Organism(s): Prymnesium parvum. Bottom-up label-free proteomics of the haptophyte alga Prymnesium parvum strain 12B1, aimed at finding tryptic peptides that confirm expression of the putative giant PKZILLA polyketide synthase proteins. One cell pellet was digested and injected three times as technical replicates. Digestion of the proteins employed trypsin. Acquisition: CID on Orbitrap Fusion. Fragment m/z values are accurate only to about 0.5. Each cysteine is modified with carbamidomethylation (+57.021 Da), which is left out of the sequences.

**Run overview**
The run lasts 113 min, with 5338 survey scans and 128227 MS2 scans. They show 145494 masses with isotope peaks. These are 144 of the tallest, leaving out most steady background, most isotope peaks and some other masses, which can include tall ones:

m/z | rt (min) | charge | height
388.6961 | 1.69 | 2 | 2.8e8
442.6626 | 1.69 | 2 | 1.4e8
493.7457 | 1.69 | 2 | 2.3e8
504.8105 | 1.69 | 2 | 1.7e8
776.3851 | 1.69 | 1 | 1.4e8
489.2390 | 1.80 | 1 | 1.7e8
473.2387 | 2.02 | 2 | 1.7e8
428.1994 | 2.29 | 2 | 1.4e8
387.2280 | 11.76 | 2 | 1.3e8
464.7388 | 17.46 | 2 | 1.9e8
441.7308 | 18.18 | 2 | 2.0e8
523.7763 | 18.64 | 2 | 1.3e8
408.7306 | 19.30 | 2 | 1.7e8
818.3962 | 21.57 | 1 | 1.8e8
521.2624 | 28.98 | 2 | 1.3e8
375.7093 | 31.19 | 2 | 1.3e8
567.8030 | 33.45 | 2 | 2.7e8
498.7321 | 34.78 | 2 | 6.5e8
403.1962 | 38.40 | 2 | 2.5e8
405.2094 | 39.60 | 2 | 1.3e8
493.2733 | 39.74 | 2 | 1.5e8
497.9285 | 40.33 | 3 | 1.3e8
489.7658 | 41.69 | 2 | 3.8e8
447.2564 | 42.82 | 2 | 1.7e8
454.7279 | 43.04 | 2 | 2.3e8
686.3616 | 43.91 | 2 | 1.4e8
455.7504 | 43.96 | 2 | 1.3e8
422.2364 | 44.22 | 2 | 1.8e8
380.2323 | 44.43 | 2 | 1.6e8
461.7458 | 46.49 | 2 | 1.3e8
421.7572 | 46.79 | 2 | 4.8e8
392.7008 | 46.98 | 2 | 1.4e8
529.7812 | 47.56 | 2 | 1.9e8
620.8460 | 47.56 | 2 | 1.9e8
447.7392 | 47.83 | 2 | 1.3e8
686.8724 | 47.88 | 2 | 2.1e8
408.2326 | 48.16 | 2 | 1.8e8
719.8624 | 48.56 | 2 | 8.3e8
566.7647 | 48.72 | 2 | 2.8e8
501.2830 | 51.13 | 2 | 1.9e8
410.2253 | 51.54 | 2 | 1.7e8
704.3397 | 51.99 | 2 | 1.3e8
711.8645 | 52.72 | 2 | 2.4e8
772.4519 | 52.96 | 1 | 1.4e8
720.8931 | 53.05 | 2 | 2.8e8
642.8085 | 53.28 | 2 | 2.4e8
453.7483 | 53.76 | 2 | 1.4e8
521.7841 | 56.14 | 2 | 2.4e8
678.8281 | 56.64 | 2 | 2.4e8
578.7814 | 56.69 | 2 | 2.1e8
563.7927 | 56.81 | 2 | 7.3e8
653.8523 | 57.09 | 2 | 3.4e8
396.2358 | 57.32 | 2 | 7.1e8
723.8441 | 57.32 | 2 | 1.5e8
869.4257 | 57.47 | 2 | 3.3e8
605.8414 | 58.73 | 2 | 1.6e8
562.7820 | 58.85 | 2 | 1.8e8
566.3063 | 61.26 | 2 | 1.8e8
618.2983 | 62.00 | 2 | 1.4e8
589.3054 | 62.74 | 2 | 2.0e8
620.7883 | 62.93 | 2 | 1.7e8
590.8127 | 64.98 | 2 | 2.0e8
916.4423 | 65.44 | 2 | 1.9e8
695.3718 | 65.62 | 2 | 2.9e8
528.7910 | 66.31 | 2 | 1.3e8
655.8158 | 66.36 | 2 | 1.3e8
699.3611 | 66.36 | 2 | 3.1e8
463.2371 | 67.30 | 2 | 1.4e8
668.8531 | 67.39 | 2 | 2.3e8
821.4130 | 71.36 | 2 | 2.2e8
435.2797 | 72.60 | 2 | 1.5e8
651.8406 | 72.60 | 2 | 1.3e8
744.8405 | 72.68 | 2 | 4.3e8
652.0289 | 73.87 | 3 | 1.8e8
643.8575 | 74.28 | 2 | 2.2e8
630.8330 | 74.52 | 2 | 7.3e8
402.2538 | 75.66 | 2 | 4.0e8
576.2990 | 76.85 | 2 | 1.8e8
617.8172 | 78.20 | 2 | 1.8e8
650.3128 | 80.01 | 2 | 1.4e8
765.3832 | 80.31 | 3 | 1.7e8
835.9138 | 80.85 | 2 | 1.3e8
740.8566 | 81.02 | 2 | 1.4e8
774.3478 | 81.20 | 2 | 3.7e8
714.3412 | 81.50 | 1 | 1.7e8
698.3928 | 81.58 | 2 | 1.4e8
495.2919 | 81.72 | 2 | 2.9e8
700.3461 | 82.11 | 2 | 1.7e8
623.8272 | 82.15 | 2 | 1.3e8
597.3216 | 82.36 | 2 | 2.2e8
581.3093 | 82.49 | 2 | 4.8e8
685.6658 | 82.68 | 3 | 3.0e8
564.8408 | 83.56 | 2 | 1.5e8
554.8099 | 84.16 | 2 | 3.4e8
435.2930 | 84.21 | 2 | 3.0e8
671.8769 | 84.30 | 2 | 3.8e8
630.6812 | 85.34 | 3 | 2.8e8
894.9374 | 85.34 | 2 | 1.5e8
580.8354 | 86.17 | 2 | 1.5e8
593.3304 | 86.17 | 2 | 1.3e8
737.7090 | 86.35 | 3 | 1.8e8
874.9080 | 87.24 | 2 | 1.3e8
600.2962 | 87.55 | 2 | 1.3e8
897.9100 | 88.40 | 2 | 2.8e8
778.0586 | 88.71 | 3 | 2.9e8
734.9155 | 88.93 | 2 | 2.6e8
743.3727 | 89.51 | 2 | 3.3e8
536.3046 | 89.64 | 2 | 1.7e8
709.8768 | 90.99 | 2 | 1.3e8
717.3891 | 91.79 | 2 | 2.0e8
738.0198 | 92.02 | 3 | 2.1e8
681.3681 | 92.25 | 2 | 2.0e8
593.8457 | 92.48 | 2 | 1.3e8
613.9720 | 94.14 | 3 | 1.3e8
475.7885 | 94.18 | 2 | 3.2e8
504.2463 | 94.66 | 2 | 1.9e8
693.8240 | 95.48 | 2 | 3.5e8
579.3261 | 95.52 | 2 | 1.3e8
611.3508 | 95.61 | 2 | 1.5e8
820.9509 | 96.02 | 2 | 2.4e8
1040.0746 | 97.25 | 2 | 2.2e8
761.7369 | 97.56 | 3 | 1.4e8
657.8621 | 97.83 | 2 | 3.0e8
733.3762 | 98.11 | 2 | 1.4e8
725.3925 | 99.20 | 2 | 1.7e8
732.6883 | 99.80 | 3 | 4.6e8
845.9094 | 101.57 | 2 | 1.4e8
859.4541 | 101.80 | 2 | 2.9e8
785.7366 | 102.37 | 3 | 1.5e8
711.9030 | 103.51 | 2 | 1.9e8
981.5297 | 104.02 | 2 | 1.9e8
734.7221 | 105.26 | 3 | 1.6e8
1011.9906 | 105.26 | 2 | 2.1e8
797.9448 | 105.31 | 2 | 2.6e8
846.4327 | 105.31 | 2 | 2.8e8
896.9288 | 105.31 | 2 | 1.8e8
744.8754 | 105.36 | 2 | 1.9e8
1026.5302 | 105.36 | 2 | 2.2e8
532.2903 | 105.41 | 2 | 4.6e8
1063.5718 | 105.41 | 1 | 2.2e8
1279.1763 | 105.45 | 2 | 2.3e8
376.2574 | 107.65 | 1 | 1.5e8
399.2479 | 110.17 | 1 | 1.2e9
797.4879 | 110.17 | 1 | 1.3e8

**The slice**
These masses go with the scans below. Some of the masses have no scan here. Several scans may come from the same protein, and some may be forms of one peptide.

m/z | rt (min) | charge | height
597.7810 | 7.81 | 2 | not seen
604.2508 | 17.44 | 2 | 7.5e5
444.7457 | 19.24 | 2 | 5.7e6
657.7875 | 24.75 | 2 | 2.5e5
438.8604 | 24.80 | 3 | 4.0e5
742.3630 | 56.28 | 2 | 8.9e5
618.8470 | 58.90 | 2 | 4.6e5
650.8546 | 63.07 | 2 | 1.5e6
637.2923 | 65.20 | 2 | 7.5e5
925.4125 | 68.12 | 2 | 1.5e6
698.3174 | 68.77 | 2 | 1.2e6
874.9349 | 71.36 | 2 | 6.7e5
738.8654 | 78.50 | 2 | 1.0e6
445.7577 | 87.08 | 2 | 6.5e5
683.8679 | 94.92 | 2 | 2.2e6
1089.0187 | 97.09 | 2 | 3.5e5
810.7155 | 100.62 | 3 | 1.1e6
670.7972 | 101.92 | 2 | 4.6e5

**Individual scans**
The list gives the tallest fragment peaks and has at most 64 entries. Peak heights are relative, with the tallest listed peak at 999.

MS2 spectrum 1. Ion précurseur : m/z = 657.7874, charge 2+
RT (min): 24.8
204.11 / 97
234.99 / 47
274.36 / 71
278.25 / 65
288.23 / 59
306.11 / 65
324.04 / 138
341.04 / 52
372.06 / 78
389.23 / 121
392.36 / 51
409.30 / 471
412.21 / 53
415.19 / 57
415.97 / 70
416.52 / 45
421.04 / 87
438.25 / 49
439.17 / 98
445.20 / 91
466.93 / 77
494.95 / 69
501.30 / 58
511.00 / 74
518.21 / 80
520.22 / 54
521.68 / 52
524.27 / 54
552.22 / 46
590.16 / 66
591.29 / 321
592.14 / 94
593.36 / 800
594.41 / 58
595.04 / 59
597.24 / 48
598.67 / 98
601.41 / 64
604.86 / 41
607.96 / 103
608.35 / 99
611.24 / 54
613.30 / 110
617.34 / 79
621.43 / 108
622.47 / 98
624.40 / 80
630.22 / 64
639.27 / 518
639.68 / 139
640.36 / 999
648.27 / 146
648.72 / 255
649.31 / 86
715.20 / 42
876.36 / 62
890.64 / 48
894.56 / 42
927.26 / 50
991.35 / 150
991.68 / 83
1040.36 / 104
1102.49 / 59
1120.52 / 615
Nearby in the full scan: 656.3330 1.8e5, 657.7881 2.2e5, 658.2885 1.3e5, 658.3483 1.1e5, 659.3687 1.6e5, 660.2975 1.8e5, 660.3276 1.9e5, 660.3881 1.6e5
Matches:
1. GHEDCDLVNAGK (0.99)
Source protein: Succinyl-CoA--3-ketoacid-CoA transferase (AB1Y20_008428, A0AB34IQ95)
Annotated peaks: 1120.52 is y(10), 648.72 is prec-H2O++, 991.35 is y(9), 324.04 is b(3), 389.23 is y(4), 1040.36 is b(9), 439.17 is b(4), 204.11 is y(2), 421.04 is b(4)-H2O, 306.11 is b(3)-H2O, 601.41 is y(6), 876.36 is y(8), 1102.49 is y(10)-H2O

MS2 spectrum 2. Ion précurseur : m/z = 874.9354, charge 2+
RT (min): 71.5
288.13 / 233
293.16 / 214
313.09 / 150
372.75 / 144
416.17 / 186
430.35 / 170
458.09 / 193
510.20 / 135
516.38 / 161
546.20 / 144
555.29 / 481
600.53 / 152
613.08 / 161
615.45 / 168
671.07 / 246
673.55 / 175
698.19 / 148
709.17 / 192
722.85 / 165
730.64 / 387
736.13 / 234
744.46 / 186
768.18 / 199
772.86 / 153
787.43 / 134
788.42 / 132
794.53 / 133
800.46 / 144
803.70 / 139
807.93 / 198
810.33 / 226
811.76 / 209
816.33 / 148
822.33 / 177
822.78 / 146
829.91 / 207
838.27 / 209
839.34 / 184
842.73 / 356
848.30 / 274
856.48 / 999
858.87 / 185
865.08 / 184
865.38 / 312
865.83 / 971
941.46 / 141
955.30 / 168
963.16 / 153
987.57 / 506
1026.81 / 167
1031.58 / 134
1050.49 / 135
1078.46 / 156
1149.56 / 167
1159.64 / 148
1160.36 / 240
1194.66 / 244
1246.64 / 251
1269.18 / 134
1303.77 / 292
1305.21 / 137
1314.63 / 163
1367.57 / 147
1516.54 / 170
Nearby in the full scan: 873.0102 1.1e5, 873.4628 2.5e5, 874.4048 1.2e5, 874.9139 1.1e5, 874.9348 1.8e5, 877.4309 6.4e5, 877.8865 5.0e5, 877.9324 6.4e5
Matches:
1. M(+15.99)VLTETAPGETVESIR (0.60)
2. something unlisted (0.40)
Source protein: Succinyl-CoA--3-ketoacid-CoA transferase (AB1Y20_008428, A0AB34IQ95), if the peptide is right
Annotated peaks: 865.83 is prec-H2O++, 987.57 is y(9), 288.13 is y(2), 744.46 is b(7)-H2O, 816.33 is y(7)-NH3, 1159.64 is y(11)

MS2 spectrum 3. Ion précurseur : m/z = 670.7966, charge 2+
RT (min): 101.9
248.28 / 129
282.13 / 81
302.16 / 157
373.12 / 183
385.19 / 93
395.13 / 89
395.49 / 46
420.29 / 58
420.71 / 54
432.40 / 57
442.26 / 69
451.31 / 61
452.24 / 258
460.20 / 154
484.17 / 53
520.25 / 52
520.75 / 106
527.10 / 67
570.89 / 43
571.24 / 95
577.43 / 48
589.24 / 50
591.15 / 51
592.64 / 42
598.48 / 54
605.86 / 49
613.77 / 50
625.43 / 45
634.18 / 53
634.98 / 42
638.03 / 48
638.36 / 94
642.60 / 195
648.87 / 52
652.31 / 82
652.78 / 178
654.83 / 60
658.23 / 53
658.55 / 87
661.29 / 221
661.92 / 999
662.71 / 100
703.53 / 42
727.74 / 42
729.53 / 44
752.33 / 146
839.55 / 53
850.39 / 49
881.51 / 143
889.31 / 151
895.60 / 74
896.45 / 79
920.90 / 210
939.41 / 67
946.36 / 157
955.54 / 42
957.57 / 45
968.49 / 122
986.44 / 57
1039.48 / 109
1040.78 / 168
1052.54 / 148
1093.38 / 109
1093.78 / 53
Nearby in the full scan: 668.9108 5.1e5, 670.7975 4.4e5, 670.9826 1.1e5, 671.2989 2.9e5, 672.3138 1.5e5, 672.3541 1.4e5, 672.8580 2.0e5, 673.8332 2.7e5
Matches: unidentified

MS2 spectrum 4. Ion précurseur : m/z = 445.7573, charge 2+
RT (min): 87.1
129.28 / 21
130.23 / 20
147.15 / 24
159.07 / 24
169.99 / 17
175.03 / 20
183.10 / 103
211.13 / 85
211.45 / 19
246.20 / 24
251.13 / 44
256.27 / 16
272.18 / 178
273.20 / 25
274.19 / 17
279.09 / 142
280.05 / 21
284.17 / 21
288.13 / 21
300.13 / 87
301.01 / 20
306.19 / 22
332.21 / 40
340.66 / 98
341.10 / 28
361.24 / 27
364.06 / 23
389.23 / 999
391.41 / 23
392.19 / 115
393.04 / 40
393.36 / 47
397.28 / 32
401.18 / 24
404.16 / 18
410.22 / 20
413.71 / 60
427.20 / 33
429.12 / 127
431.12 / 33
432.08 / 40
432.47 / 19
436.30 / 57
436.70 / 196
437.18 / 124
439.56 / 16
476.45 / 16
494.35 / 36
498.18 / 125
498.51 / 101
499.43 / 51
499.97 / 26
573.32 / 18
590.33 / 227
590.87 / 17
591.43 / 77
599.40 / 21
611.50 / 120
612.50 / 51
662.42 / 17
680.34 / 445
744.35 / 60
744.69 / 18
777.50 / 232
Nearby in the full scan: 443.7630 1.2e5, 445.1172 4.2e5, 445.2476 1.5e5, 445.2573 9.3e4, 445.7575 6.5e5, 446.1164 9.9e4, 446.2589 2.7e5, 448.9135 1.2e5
Matches:
1. LPWTFVK (0.99)
Source protein: MLO-like protein (AB1Y20_000560, A0AB34K8U5)
Annotated peaks: 389.23 is y(6)++, 680.34 is y(5), 777.50 is y(6), 436.70 is prec-H2O++, 498.18 is b(4), 183.10 is a(2), 340.66 is y(5)++, 211.13 is b(2), 744.35 is b(6), 494.35 is y(4), 397.28 is b(3), 159.07 is imm(W), 246.20 is y(2), 147.15 is y(1)

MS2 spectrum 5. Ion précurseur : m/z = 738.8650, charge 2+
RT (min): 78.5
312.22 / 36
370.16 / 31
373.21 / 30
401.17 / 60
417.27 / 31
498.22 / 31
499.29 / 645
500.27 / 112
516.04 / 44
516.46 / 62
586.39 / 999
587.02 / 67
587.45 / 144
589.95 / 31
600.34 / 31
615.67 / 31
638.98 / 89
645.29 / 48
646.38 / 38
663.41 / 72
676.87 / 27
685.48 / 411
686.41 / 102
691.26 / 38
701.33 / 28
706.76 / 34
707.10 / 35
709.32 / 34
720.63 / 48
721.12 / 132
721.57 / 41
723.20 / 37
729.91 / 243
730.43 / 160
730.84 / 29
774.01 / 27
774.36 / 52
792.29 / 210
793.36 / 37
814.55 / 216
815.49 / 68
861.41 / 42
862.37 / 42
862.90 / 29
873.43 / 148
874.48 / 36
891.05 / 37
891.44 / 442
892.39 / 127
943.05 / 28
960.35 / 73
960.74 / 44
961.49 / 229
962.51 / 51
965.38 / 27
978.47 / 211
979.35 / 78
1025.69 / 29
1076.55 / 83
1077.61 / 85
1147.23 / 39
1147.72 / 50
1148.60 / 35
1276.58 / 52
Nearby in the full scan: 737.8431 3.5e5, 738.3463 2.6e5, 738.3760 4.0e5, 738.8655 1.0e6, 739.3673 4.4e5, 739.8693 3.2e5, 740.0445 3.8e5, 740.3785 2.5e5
Matches:
1. VTEADFEVSPNLR (0.99)
Source protein: Succinyl-CoA--3-ketoacid-CoA transferase (AB1Y20_008428, A0AB34IQ95)
Annotated peaks: 586.39 is y(5), 499.29 is y(4), 891.44 is b(8), 685.48 is y(6), 729.91 is prec-H2O++, 961.49 is y(8), 814.55 is y(7), 978.47 is b(9), 792.29 is b(7), 873.43 is b(8)-H2O, 892.39 is b(8) isotope, 500.27 is y(4) isotope, 686.41 is y(6) isotope, 638.98 is y(11)++, 1076.55 is y(9), 979.35 is b(9) isotope, 960.35 is b(9)-H2O, 663.41 is b(6), 815.49 is y(7) isotope, 516.46 is b(5), 401.17 is b(4), 1276.58 is y(11), 774.36 is b(7)-H2O, 962.51 is y(8) isotope, 1147.72 is y(10), 645.29 is b(6)-H2O, 793.36 is b(7) isotope, 874.48 is b(8)-H2O isotope, 312.22 is b(3)-H2O, 1148.60 is y(10) isotope, 498.22 is b(5)-H2O, 373.21 is a(4)

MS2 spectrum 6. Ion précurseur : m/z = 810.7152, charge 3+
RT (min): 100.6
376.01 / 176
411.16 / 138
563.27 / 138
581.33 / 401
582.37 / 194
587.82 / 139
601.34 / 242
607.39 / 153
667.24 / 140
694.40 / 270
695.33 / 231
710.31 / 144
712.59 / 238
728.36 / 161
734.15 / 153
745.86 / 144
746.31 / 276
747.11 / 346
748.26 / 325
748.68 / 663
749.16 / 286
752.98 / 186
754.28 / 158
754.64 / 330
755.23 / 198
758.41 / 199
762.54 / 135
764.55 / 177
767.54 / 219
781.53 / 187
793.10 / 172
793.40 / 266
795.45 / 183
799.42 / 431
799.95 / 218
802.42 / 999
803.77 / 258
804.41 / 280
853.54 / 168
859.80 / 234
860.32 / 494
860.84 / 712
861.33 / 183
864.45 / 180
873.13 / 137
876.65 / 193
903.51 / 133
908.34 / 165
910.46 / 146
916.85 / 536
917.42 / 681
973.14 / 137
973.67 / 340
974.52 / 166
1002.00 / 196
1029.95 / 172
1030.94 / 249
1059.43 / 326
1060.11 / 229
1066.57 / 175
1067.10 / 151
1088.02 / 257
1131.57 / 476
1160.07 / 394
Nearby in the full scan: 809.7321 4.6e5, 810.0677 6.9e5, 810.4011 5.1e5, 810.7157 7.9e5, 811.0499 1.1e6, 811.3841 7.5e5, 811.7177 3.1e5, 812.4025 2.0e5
Matches:
1. LGSGGGGLLLDWMHGSQTTADGSGR (0.90)
Source protein: Glycoside hydrolase family 2 catalytic domain-containing protein (AB1Y20_004957, A0AB34J2T1)
Annotated peaks: 916.85 is y(17)++, 860.32 is y(16)++, 581.33 is b(8)-H2O, 694.40 is b(9)-H2O, 712.59 is b(9), 582.37 is b(8)-H2O isotope, 764.55 is y(8), 376.01 is y(4), 1029.95 is y(20)++, 754.28 is y(23)+++, 745.86 is y(14)++, 411.16 is b(6)-H2O, 973.14 is y(18)++

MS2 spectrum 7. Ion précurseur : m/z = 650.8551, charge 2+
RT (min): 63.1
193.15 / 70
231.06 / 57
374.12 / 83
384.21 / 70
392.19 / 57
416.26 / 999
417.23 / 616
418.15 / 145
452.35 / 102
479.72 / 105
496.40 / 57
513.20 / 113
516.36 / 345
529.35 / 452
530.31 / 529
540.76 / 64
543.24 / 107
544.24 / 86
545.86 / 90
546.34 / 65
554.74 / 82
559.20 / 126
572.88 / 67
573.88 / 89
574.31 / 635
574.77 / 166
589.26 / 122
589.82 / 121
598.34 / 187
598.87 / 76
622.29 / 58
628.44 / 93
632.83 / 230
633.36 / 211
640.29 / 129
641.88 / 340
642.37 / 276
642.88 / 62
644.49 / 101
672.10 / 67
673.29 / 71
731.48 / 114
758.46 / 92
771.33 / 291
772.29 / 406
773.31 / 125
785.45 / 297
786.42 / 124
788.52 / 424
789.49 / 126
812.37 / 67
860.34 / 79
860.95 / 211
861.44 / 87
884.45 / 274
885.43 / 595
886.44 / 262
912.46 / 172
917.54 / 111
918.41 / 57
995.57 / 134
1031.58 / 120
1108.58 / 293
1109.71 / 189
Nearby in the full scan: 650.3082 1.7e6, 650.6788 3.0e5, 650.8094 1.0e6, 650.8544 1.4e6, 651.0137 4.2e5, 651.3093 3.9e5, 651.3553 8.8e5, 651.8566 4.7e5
Matches:
1. VGLNEGSKPLLSS (0.99)
Source protein: Glycoside hydrolase family 2 catalytic domain-containing protein (AB1Y20_004957, A0AB34J2T1)
Annotated peaks: 788.52 is y(8), 516.36 is y(5), 641.88 is prec-H2O++, 785.45 is b(8), 1108.58 is b(11), 1109.71 is b(11) isotope, 598.34 is b(12)++, 995.57 is b(10), 640.29 is b(7)-NH3, 789.49 is y(8) isotope, 786.42 is b(8) isotope, 1031.58 is y(10), 731.48 is y(7), 513.20 is b(5), 917.54 is y(9), 644.49 is y(6), 384.21 is b(4), 193.15 is y(2), 572.88 is y(11)++, 496.40 is b(5)-NH3, 918.41 is y(9) isotope

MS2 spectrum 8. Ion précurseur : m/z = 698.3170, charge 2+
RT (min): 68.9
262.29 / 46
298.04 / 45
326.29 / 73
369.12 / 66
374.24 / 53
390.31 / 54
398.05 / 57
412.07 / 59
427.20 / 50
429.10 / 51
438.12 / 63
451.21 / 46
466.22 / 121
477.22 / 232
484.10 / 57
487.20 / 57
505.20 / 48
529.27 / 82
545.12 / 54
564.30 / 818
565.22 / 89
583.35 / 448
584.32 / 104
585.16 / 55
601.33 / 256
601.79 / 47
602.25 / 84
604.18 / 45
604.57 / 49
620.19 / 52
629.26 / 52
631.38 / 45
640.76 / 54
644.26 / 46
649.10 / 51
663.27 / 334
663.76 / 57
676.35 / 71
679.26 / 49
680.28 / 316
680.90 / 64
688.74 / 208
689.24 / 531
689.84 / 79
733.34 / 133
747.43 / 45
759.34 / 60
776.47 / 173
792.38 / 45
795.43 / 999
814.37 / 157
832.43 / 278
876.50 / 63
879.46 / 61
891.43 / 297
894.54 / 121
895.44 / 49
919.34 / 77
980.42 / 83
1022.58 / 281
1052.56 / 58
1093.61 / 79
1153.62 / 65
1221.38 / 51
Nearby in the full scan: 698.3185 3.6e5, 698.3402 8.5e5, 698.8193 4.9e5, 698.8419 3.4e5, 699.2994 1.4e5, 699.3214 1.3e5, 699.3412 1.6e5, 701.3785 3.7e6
Matches:
1. GMGGAMDLVSSQSR (0.99)
Source protein: Succinyl-CoA--3-ketoacid-CoA transferase (AB1Y20_008428, A0AB34IQ95)
Annotated peaks: 564.30 is y(5), 689.24 is prec-H2O++, 663.27 is y(6), 891.43 is y(8), 1022.58 is y(9), 832.43 is b(9), 477.22 is y(4) or a(6), 776.47 is y(7), 814.37 is b(9)-H2O, 733.34 is b(8), 565.22 is y(5) isotope, 1093.61 is y(10), 919.34 is b(10), 759.34 is y(7)-NH3, 487.20 is b(6)-H2O, 390.31 is y(3), 374.24 is b(5), 620.19 is b(7), 1221.38 is b(13), 505.20 is b(6), 262.29 is y(2)

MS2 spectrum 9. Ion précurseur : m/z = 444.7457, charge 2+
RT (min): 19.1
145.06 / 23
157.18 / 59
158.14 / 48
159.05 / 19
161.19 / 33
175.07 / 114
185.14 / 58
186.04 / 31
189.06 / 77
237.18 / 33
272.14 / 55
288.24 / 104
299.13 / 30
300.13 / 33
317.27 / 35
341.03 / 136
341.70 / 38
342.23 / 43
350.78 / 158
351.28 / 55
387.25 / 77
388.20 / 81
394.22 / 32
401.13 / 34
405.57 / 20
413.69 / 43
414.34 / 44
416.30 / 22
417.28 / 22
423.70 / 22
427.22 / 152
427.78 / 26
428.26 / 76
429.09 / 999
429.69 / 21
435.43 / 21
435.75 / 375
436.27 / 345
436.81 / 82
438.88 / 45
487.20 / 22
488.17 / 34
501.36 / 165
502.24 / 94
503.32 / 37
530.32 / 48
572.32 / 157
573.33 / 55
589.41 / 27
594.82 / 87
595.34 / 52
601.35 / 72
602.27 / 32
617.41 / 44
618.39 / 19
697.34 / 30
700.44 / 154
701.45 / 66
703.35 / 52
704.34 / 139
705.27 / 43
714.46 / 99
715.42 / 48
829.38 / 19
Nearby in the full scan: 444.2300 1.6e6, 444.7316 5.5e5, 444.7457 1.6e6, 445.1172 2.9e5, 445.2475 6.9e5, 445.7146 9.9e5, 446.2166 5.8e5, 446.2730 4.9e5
Matches:
1. TSQANVLR (0.99)
Source protein: Bestrophin homolog (AB1Y20_007344, A0AB34IUJ2)
Annotated peaks: 435.75 is prec-H2O++, 501.36 is y(4), 350.78 is y(6)++, 572.32 is y(5), 700.44 is y(6), 175.07 is y(1), 288.24 is y(2), 714.46 is b(7), 388.20 is b(4), 387.25 is y(3), 189.06 is b(2), 601.35 is b(6), 701.45 is y(6) isotope, 157.18 is y(1)-H2O, 715.42 is b(7) isotope, 317.27 is b(3), 161.19 is a(2), 300.13 is b(3)-NH3, 602.27 is b(6) isotope, 299.13 is b(3)-H2O, 697.34 is b(7)-NH3

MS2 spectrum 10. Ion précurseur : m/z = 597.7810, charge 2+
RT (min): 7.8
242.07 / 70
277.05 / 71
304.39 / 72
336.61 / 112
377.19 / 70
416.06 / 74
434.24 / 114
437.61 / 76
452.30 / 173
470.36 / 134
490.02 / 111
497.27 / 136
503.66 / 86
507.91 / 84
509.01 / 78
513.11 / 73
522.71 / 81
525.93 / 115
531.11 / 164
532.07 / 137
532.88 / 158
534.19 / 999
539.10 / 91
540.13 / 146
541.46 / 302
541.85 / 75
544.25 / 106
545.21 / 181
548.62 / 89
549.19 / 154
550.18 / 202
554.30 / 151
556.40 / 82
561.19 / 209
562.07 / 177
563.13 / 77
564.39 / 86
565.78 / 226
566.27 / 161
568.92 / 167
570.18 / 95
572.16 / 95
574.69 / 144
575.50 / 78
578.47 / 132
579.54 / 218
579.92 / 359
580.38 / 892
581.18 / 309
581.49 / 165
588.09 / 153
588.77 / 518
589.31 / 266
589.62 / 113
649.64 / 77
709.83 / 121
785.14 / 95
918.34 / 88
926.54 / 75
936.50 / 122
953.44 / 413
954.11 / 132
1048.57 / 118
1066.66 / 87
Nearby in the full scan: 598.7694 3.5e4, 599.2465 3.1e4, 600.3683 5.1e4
Matches: no reliable match

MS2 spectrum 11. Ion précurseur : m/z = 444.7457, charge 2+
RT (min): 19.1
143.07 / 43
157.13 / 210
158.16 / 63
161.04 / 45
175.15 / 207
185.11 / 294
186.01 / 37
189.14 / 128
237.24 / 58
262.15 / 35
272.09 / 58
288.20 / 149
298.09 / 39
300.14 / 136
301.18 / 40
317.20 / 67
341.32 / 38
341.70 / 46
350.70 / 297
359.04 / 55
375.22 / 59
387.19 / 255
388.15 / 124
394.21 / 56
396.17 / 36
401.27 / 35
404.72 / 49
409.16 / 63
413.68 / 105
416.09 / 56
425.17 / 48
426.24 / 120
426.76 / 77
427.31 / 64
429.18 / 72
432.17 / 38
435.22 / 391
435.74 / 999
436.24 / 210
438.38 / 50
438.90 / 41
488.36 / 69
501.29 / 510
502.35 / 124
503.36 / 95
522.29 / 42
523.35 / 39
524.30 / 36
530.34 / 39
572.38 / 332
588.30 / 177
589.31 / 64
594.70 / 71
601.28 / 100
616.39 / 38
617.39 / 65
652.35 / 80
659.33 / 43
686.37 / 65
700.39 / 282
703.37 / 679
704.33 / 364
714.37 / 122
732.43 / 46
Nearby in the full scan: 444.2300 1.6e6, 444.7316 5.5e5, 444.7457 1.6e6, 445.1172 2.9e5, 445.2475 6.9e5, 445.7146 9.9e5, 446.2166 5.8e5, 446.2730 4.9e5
The same precursor as scan 9 and at about the same time. Shared peaks include that scan's b(7), y(1), y(2), y(3), y(4), y(5), y(6) and y(6)++.
Matches:
1. TSQANVLR (0.99)
Source protein: Bestrophin homolog (AB1Y20_007344, A0AB34IUJ2)
Annotated peaks: 435.74 is prec-H2O++, 501.29 is y(4), 572.38 is y(5), 350.70 is y(6)++, 700.39 is y(6), 387.19 is y(3), 157.13 is y(1)-H2O, 175.15 is y(1), 288.20 is y(2), 300.14 is b(3)-NH3, 189.14 is b(2), 502.35 is y(4) isotope, 714.37 is b(7), 601.28 is b(6), 317.20 is b(3), 686.37 is a(7), 161.04 is a(2)

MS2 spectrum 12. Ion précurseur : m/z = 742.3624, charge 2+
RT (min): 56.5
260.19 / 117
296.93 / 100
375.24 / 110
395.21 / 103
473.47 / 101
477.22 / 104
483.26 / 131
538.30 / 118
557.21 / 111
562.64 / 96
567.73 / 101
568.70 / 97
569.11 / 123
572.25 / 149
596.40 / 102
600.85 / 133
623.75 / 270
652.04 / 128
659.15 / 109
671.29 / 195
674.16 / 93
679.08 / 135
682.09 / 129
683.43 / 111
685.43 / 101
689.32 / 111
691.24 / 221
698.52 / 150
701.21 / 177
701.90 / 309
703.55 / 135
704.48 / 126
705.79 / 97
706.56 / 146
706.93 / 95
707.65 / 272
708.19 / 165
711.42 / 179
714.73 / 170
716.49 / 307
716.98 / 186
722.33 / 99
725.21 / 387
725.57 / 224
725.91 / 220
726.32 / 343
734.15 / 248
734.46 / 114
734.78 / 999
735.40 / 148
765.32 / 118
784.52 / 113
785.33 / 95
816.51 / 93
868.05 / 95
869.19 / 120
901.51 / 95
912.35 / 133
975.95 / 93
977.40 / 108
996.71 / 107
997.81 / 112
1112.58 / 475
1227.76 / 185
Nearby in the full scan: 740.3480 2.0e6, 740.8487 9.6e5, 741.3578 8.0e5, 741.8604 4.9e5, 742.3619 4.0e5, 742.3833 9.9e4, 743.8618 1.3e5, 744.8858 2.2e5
Matches: no confident match

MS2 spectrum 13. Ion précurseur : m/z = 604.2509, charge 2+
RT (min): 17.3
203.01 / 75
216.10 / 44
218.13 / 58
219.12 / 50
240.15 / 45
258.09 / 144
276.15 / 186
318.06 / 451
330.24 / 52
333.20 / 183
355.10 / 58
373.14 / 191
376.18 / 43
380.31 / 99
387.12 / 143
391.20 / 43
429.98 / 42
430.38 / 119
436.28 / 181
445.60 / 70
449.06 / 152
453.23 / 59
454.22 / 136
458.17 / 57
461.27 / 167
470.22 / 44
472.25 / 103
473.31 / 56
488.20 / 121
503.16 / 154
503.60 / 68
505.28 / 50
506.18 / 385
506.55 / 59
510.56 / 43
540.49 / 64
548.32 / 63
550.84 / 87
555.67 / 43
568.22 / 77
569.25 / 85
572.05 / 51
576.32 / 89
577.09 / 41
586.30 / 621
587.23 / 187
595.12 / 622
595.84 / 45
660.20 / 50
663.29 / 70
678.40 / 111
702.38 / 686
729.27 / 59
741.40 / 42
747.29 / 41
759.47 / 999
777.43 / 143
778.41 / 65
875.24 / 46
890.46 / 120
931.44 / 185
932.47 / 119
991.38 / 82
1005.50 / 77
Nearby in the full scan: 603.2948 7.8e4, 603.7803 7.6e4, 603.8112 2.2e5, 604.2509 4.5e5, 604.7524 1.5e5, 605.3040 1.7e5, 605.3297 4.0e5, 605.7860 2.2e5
Matches:
1. SDDMGPGSQGTR (0.99)
Source protein: Glycoside hydrolase family 2 catalytic domain-containing protein (AB1Y20_004957, A0AB34J2T1)
Annotated peaks: 759.47 is y(8), 702.38 is y(7), 595.12 is prec-H2O++, 318.06 is b(3), 506.18 is b(5), 276.15 is y(2), 333.20 is y(3), 461.27 is y(4), 503.16 is y(10)++, 449.06 is b(4), 258.09 is y(2)-H2O, 488.20 is b(5)-H2O, 890.46 is y(9), 380.31 is y(8)++, 1005.50 is y(10), 203.01 is b(2), 548.32 is y(5), 729.27 is b(8)-H2O, 660.20 is b(7), 875.24 is b(9), 741.40 is y(8)-H2O, 747.29 is b(8)

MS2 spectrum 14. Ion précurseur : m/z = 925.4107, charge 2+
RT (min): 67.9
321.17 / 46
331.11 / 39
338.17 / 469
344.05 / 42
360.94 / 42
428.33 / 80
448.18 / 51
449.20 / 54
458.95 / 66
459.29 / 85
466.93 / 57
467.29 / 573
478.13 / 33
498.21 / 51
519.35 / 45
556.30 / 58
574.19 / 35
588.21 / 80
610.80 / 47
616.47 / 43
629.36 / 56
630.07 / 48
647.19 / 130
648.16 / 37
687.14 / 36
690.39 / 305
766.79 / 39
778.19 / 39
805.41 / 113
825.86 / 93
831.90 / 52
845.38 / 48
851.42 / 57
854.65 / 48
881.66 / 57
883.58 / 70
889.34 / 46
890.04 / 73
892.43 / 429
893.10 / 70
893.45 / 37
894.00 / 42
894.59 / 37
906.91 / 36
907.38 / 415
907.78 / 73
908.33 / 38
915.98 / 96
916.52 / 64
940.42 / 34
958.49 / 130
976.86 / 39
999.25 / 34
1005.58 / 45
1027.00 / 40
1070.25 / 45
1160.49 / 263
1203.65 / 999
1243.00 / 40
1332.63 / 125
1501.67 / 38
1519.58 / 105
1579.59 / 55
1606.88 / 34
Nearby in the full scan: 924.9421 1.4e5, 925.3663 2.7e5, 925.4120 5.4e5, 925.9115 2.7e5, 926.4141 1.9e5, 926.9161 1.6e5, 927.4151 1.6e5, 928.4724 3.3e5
Matches:
1. AQASCEPTISDPDFSPK (0.99)
Source protein: Glycoside hydrolase family 2 catalytic domain-containing protein (AB1Y20_004957, A0AB34J2T1)
Annotated peaks: 1203.65 is y(11), 892.43 is y(8), 690.39 is y(6), 1160.49 is b(11), 647.19 is b(6), 958.49 is b(9), 1332.63 is y(12), 805.41 is y(7), 1519.58 is b(14), 915.98 is prec-H2O++, 825.86 is y(15)++, 890.04 is y(16)++, 629.36 is b(6)-H2O, 845.38 is b(8), 1005.58 is y(9), 331.11 is y(3), 1501.67 is b(14)-H2O, 648.16 is b(6) isotope, 940.42 is b(9)-H2O

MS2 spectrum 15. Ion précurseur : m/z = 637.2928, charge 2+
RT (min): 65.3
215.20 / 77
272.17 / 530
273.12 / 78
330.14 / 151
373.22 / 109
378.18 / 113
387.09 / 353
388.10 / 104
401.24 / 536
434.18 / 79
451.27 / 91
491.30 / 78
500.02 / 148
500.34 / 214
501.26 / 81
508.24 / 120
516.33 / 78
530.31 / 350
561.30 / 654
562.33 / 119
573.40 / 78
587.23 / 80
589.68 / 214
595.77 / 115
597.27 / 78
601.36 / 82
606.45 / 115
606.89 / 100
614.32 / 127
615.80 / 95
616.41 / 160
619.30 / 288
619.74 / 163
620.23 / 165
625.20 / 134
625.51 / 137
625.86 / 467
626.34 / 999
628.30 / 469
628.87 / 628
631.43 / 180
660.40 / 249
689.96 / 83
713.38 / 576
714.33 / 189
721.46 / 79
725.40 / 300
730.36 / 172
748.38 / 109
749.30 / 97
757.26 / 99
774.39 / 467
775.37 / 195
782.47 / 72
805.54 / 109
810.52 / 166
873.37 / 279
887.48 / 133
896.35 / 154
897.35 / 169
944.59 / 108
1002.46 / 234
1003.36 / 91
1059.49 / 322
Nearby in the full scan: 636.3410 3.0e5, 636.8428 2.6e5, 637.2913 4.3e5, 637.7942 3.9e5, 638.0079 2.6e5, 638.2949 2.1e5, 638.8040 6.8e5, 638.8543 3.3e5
Matches:
1. TLYFCDTPTR (0.95)
Source protein: triose-phosphate isomerase (AB1Y20_023000, A0AB34JE70)
Annotated peaks: 628.30 is prec-H2O++, 530.31 is y(8)++, 1059.49 is y(8), 896.35 is y(7), 378.18 is b(3), 373.22 is y(3), 215.20 is b(2), 782.47 is b(6)-H2O

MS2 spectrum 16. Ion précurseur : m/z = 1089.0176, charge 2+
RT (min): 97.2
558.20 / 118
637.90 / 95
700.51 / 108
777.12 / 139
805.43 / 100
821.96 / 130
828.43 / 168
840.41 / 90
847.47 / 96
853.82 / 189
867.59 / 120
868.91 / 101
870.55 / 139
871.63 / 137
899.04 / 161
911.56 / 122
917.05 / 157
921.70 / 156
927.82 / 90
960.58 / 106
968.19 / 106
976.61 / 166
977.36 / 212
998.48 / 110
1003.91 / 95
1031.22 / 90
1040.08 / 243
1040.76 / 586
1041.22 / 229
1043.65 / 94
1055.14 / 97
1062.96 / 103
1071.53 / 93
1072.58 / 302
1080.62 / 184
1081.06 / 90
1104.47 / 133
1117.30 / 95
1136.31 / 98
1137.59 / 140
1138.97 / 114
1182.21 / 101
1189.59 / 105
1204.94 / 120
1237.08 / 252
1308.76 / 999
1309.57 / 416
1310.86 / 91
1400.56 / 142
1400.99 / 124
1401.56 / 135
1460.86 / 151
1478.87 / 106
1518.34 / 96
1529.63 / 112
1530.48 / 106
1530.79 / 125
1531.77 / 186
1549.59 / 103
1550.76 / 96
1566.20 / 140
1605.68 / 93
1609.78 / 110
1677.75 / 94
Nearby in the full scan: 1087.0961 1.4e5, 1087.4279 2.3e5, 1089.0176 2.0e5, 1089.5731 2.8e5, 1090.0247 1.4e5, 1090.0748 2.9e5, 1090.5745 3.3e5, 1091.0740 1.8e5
Matches: no confident match

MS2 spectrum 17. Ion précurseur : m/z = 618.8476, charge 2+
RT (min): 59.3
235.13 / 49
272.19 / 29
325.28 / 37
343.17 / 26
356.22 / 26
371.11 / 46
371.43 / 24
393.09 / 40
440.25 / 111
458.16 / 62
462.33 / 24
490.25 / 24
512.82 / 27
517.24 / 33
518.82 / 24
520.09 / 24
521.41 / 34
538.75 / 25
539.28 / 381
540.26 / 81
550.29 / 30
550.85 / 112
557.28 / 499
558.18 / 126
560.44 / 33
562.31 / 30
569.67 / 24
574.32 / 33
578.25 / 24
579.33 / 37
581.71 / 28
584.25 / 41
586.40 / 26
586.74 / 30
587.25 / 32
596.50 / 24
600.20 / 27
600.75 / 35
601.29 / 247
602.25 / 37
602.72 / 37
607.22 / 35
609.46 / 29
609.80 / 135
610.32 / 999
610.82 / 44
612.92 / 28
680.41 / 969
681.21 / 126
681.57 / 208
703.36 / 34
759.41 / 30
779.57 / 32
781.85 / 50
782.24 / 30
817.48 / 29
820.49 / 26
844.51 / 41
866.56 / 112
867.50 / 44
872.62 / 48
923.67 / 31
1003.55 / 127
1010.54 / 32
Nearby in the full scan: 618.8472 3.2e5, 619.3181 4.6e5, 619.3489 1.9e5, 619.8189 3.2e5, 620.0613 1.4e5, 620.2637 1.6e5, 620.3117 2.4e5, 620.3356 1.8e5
Matches:
1. LSASPTTLPPPR (0.90)
Source protein: Uncharacterized protein (AB1Y20_004303, A0AB34IY35)
Annotated peaks: 610.32 is prec-H2O++, 680.41 is y(6), 557.28 is b(6), 539.28 is b(6)-H2O, 558.18 is b(6) isotope, 440.25 is y(8)++, 540.26 is b(6)-H2O isotope, 579.33 is y(5)

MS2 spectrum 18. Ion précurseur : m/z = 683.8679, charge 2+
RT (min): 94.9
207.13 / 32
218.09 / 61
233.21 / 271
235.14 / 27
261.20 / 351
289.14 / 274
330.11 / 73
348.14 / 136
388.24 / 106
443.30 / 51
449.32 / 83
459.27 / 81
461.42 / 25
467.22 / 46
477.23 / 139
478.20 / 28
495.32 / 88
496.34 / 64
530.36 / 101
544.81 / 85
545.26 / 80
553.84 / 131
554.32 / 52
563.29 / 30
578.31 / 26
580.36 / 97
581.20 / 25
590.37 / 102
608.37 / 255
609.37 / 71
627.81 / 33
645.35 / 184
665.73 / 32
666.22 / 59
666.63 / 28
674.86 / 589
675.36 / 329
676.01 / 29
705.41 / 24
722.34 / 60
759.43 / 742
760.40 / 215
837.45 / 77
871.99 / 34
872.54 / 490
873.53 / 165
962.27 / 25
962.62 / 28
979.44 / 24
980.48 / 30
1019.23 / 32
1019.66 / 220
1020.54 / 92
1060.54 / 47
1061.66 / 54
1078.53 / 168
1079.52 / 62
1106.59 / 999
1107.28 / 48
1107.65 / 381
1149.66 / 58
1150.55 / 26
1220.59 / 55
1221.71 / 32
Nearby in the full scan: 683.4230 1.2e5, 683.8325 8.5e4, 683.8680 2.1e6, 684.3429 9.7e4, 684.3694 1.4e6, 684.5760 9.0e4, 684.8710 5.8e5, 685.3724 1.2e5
Matches:
1. LFSFINDAAVAAK (0.99)
Source protein: Glycoside hydrolase family 2 catalytic domain-containing protein (AB1Y20_004957, A0AB34J2T1)
Annotated peaks: 1106.59 is y(11), 759.43 is y(8), 674.86 is prec-H2O++, 872.54 is y(9), 261.20 is b(2), 289.14 is y(3), 233.21 is a(2), 608.37 is b(5), 1019.66 is y(10), 760.40 is y(8) isotope, 645.35 is y(7), 1078.53 is b(10), 873.53 is y(9) isotope, 477.23 is b(4)-H2O, 348.14 is b(3), 553.84 is y(11)++, 388.24 is y(4), 590.37 is b(5)-H2O, 530.36 is y(6), 580.36 is a(5), 1020.54 is y(10) isotope, 495.32 is b(4), 544.81 is y(11)-H2O++, 459.27 is y(5), 837.45 is b(7), 330.11 is b(3)-H2O, 609.37 is b(5) isotope, 1079.52 is b(10) isotope, 218.09 is y(2), 722.34 is b(6), 1149.66 is b(11), 1220.59 is b(12), 1061.66 is b(10)-NH3, 1060.54 is b(10)-H2O, 467.22 is a(4), 1221.71 is b(12) isotope, 962.62 is b(9)-NH3, 478.20 is b(4)-H2O isotope, 1150.55 is b(11) isotope, 979.44 is b(9), 705.41 is b(6)-NH3

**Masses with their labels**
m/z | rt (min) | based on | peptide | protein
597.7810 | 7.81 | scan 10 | unknown | -
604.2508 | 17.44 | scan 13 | SDDMGPGSQGTR | Glycoside hydrolase family 2 catalytic domain-containing protein (A0AB34J2T1)
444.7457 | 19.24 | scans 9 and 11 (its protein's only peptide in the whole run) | TSQANVLR | Bestrophin homolog (A0AB34IUJ2) (rests on one peptide)
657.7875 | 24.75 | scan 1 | GHEDCDLVNAGK | Succinyl-CoA--3-ketoacid-CoA transferase (A0AB34IQ95)
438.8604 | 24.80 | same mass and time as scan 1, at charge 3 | GHEDCDLVNAGK | Succinyl-CoA--3-ketoacid-CoA transferase (A0AB34IQ95)
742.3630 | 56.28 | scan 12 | unknown | -
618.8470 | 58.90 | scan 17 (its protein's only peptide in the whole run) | LSASPTTLPPPR | Uncharacterized protein (A0AB34IY35) (rests on one peptide)
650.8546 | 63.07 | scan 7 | VGLNEGSKPLLSS | Glycoside hydrolase family 2 catalytic domain-containing protein (A0AB34J2T1)
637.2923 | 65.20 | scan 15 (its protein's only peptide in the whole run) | TLYFCDTPTR | triose-phosphate isomerase (A0AB34JE70) (rests on one peptide)
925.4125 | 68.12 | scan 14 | AQASCEPTISDPDFSPK | Glycoside hydrolase family 2 catalytic domain-containing protein (A0AB34J2T1)
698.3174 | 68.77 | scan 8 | GMGGAMDLVSSQSR | Succinyl-CoA--3-ketoacid-CoA transferase (A0AB34IQ95)
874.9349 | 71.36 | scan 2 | M(+15.99)VLTETAPGETVESIR (uncertain) | Succinyl-CoA--3-ketoacid-CoA transferase (A0AB34IQ95), if the peptide is right
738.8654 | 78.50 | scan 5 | VTEADFEVSPNLR | Succinyl-CoA--3-ketoacid-CoA transferase (A0AB34IQ95)
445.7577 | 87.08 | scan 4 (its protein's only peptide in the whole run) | LPWTFVK | MLO-like protein (A0AB34K8U5) (rests on one peptide)
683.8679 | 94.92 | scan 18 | LFSFINDAAVAAK | Glycoside hydrolase family 2 catalytic domain-containing protein (A0AB34J2T1)
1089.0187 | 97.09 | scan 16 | unknown | -
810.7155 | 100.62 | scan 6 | LGSGGGGLLLDWMHGSQTTADGSGR | Glycoside hydrolase family 2 catalytic domain-containing protein (A0AB34J2T1)
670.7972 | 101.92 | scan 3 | unknown | -

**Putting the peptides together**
- Scans 1, 5 and 8: 3 peptides of Succinyl-CoA--3-ketoacid-CoA transferase (AB1Y20_008428, A0AB34IQ95). These scans cover residues 61-72, 126-139 and 205-217 of its 222 residues. Scan 2 may belong here too.
- Scans 6, 7, 13, 14 and 18: 5 peptides of Glycoside hydrolase family 2 catalytic domain-containing protein (AB1Y20_004957, A0AB34J2T1). These scans cover residues 176-187, 225-237, 386-402, 496-520 and 600-612 of its 612 residues.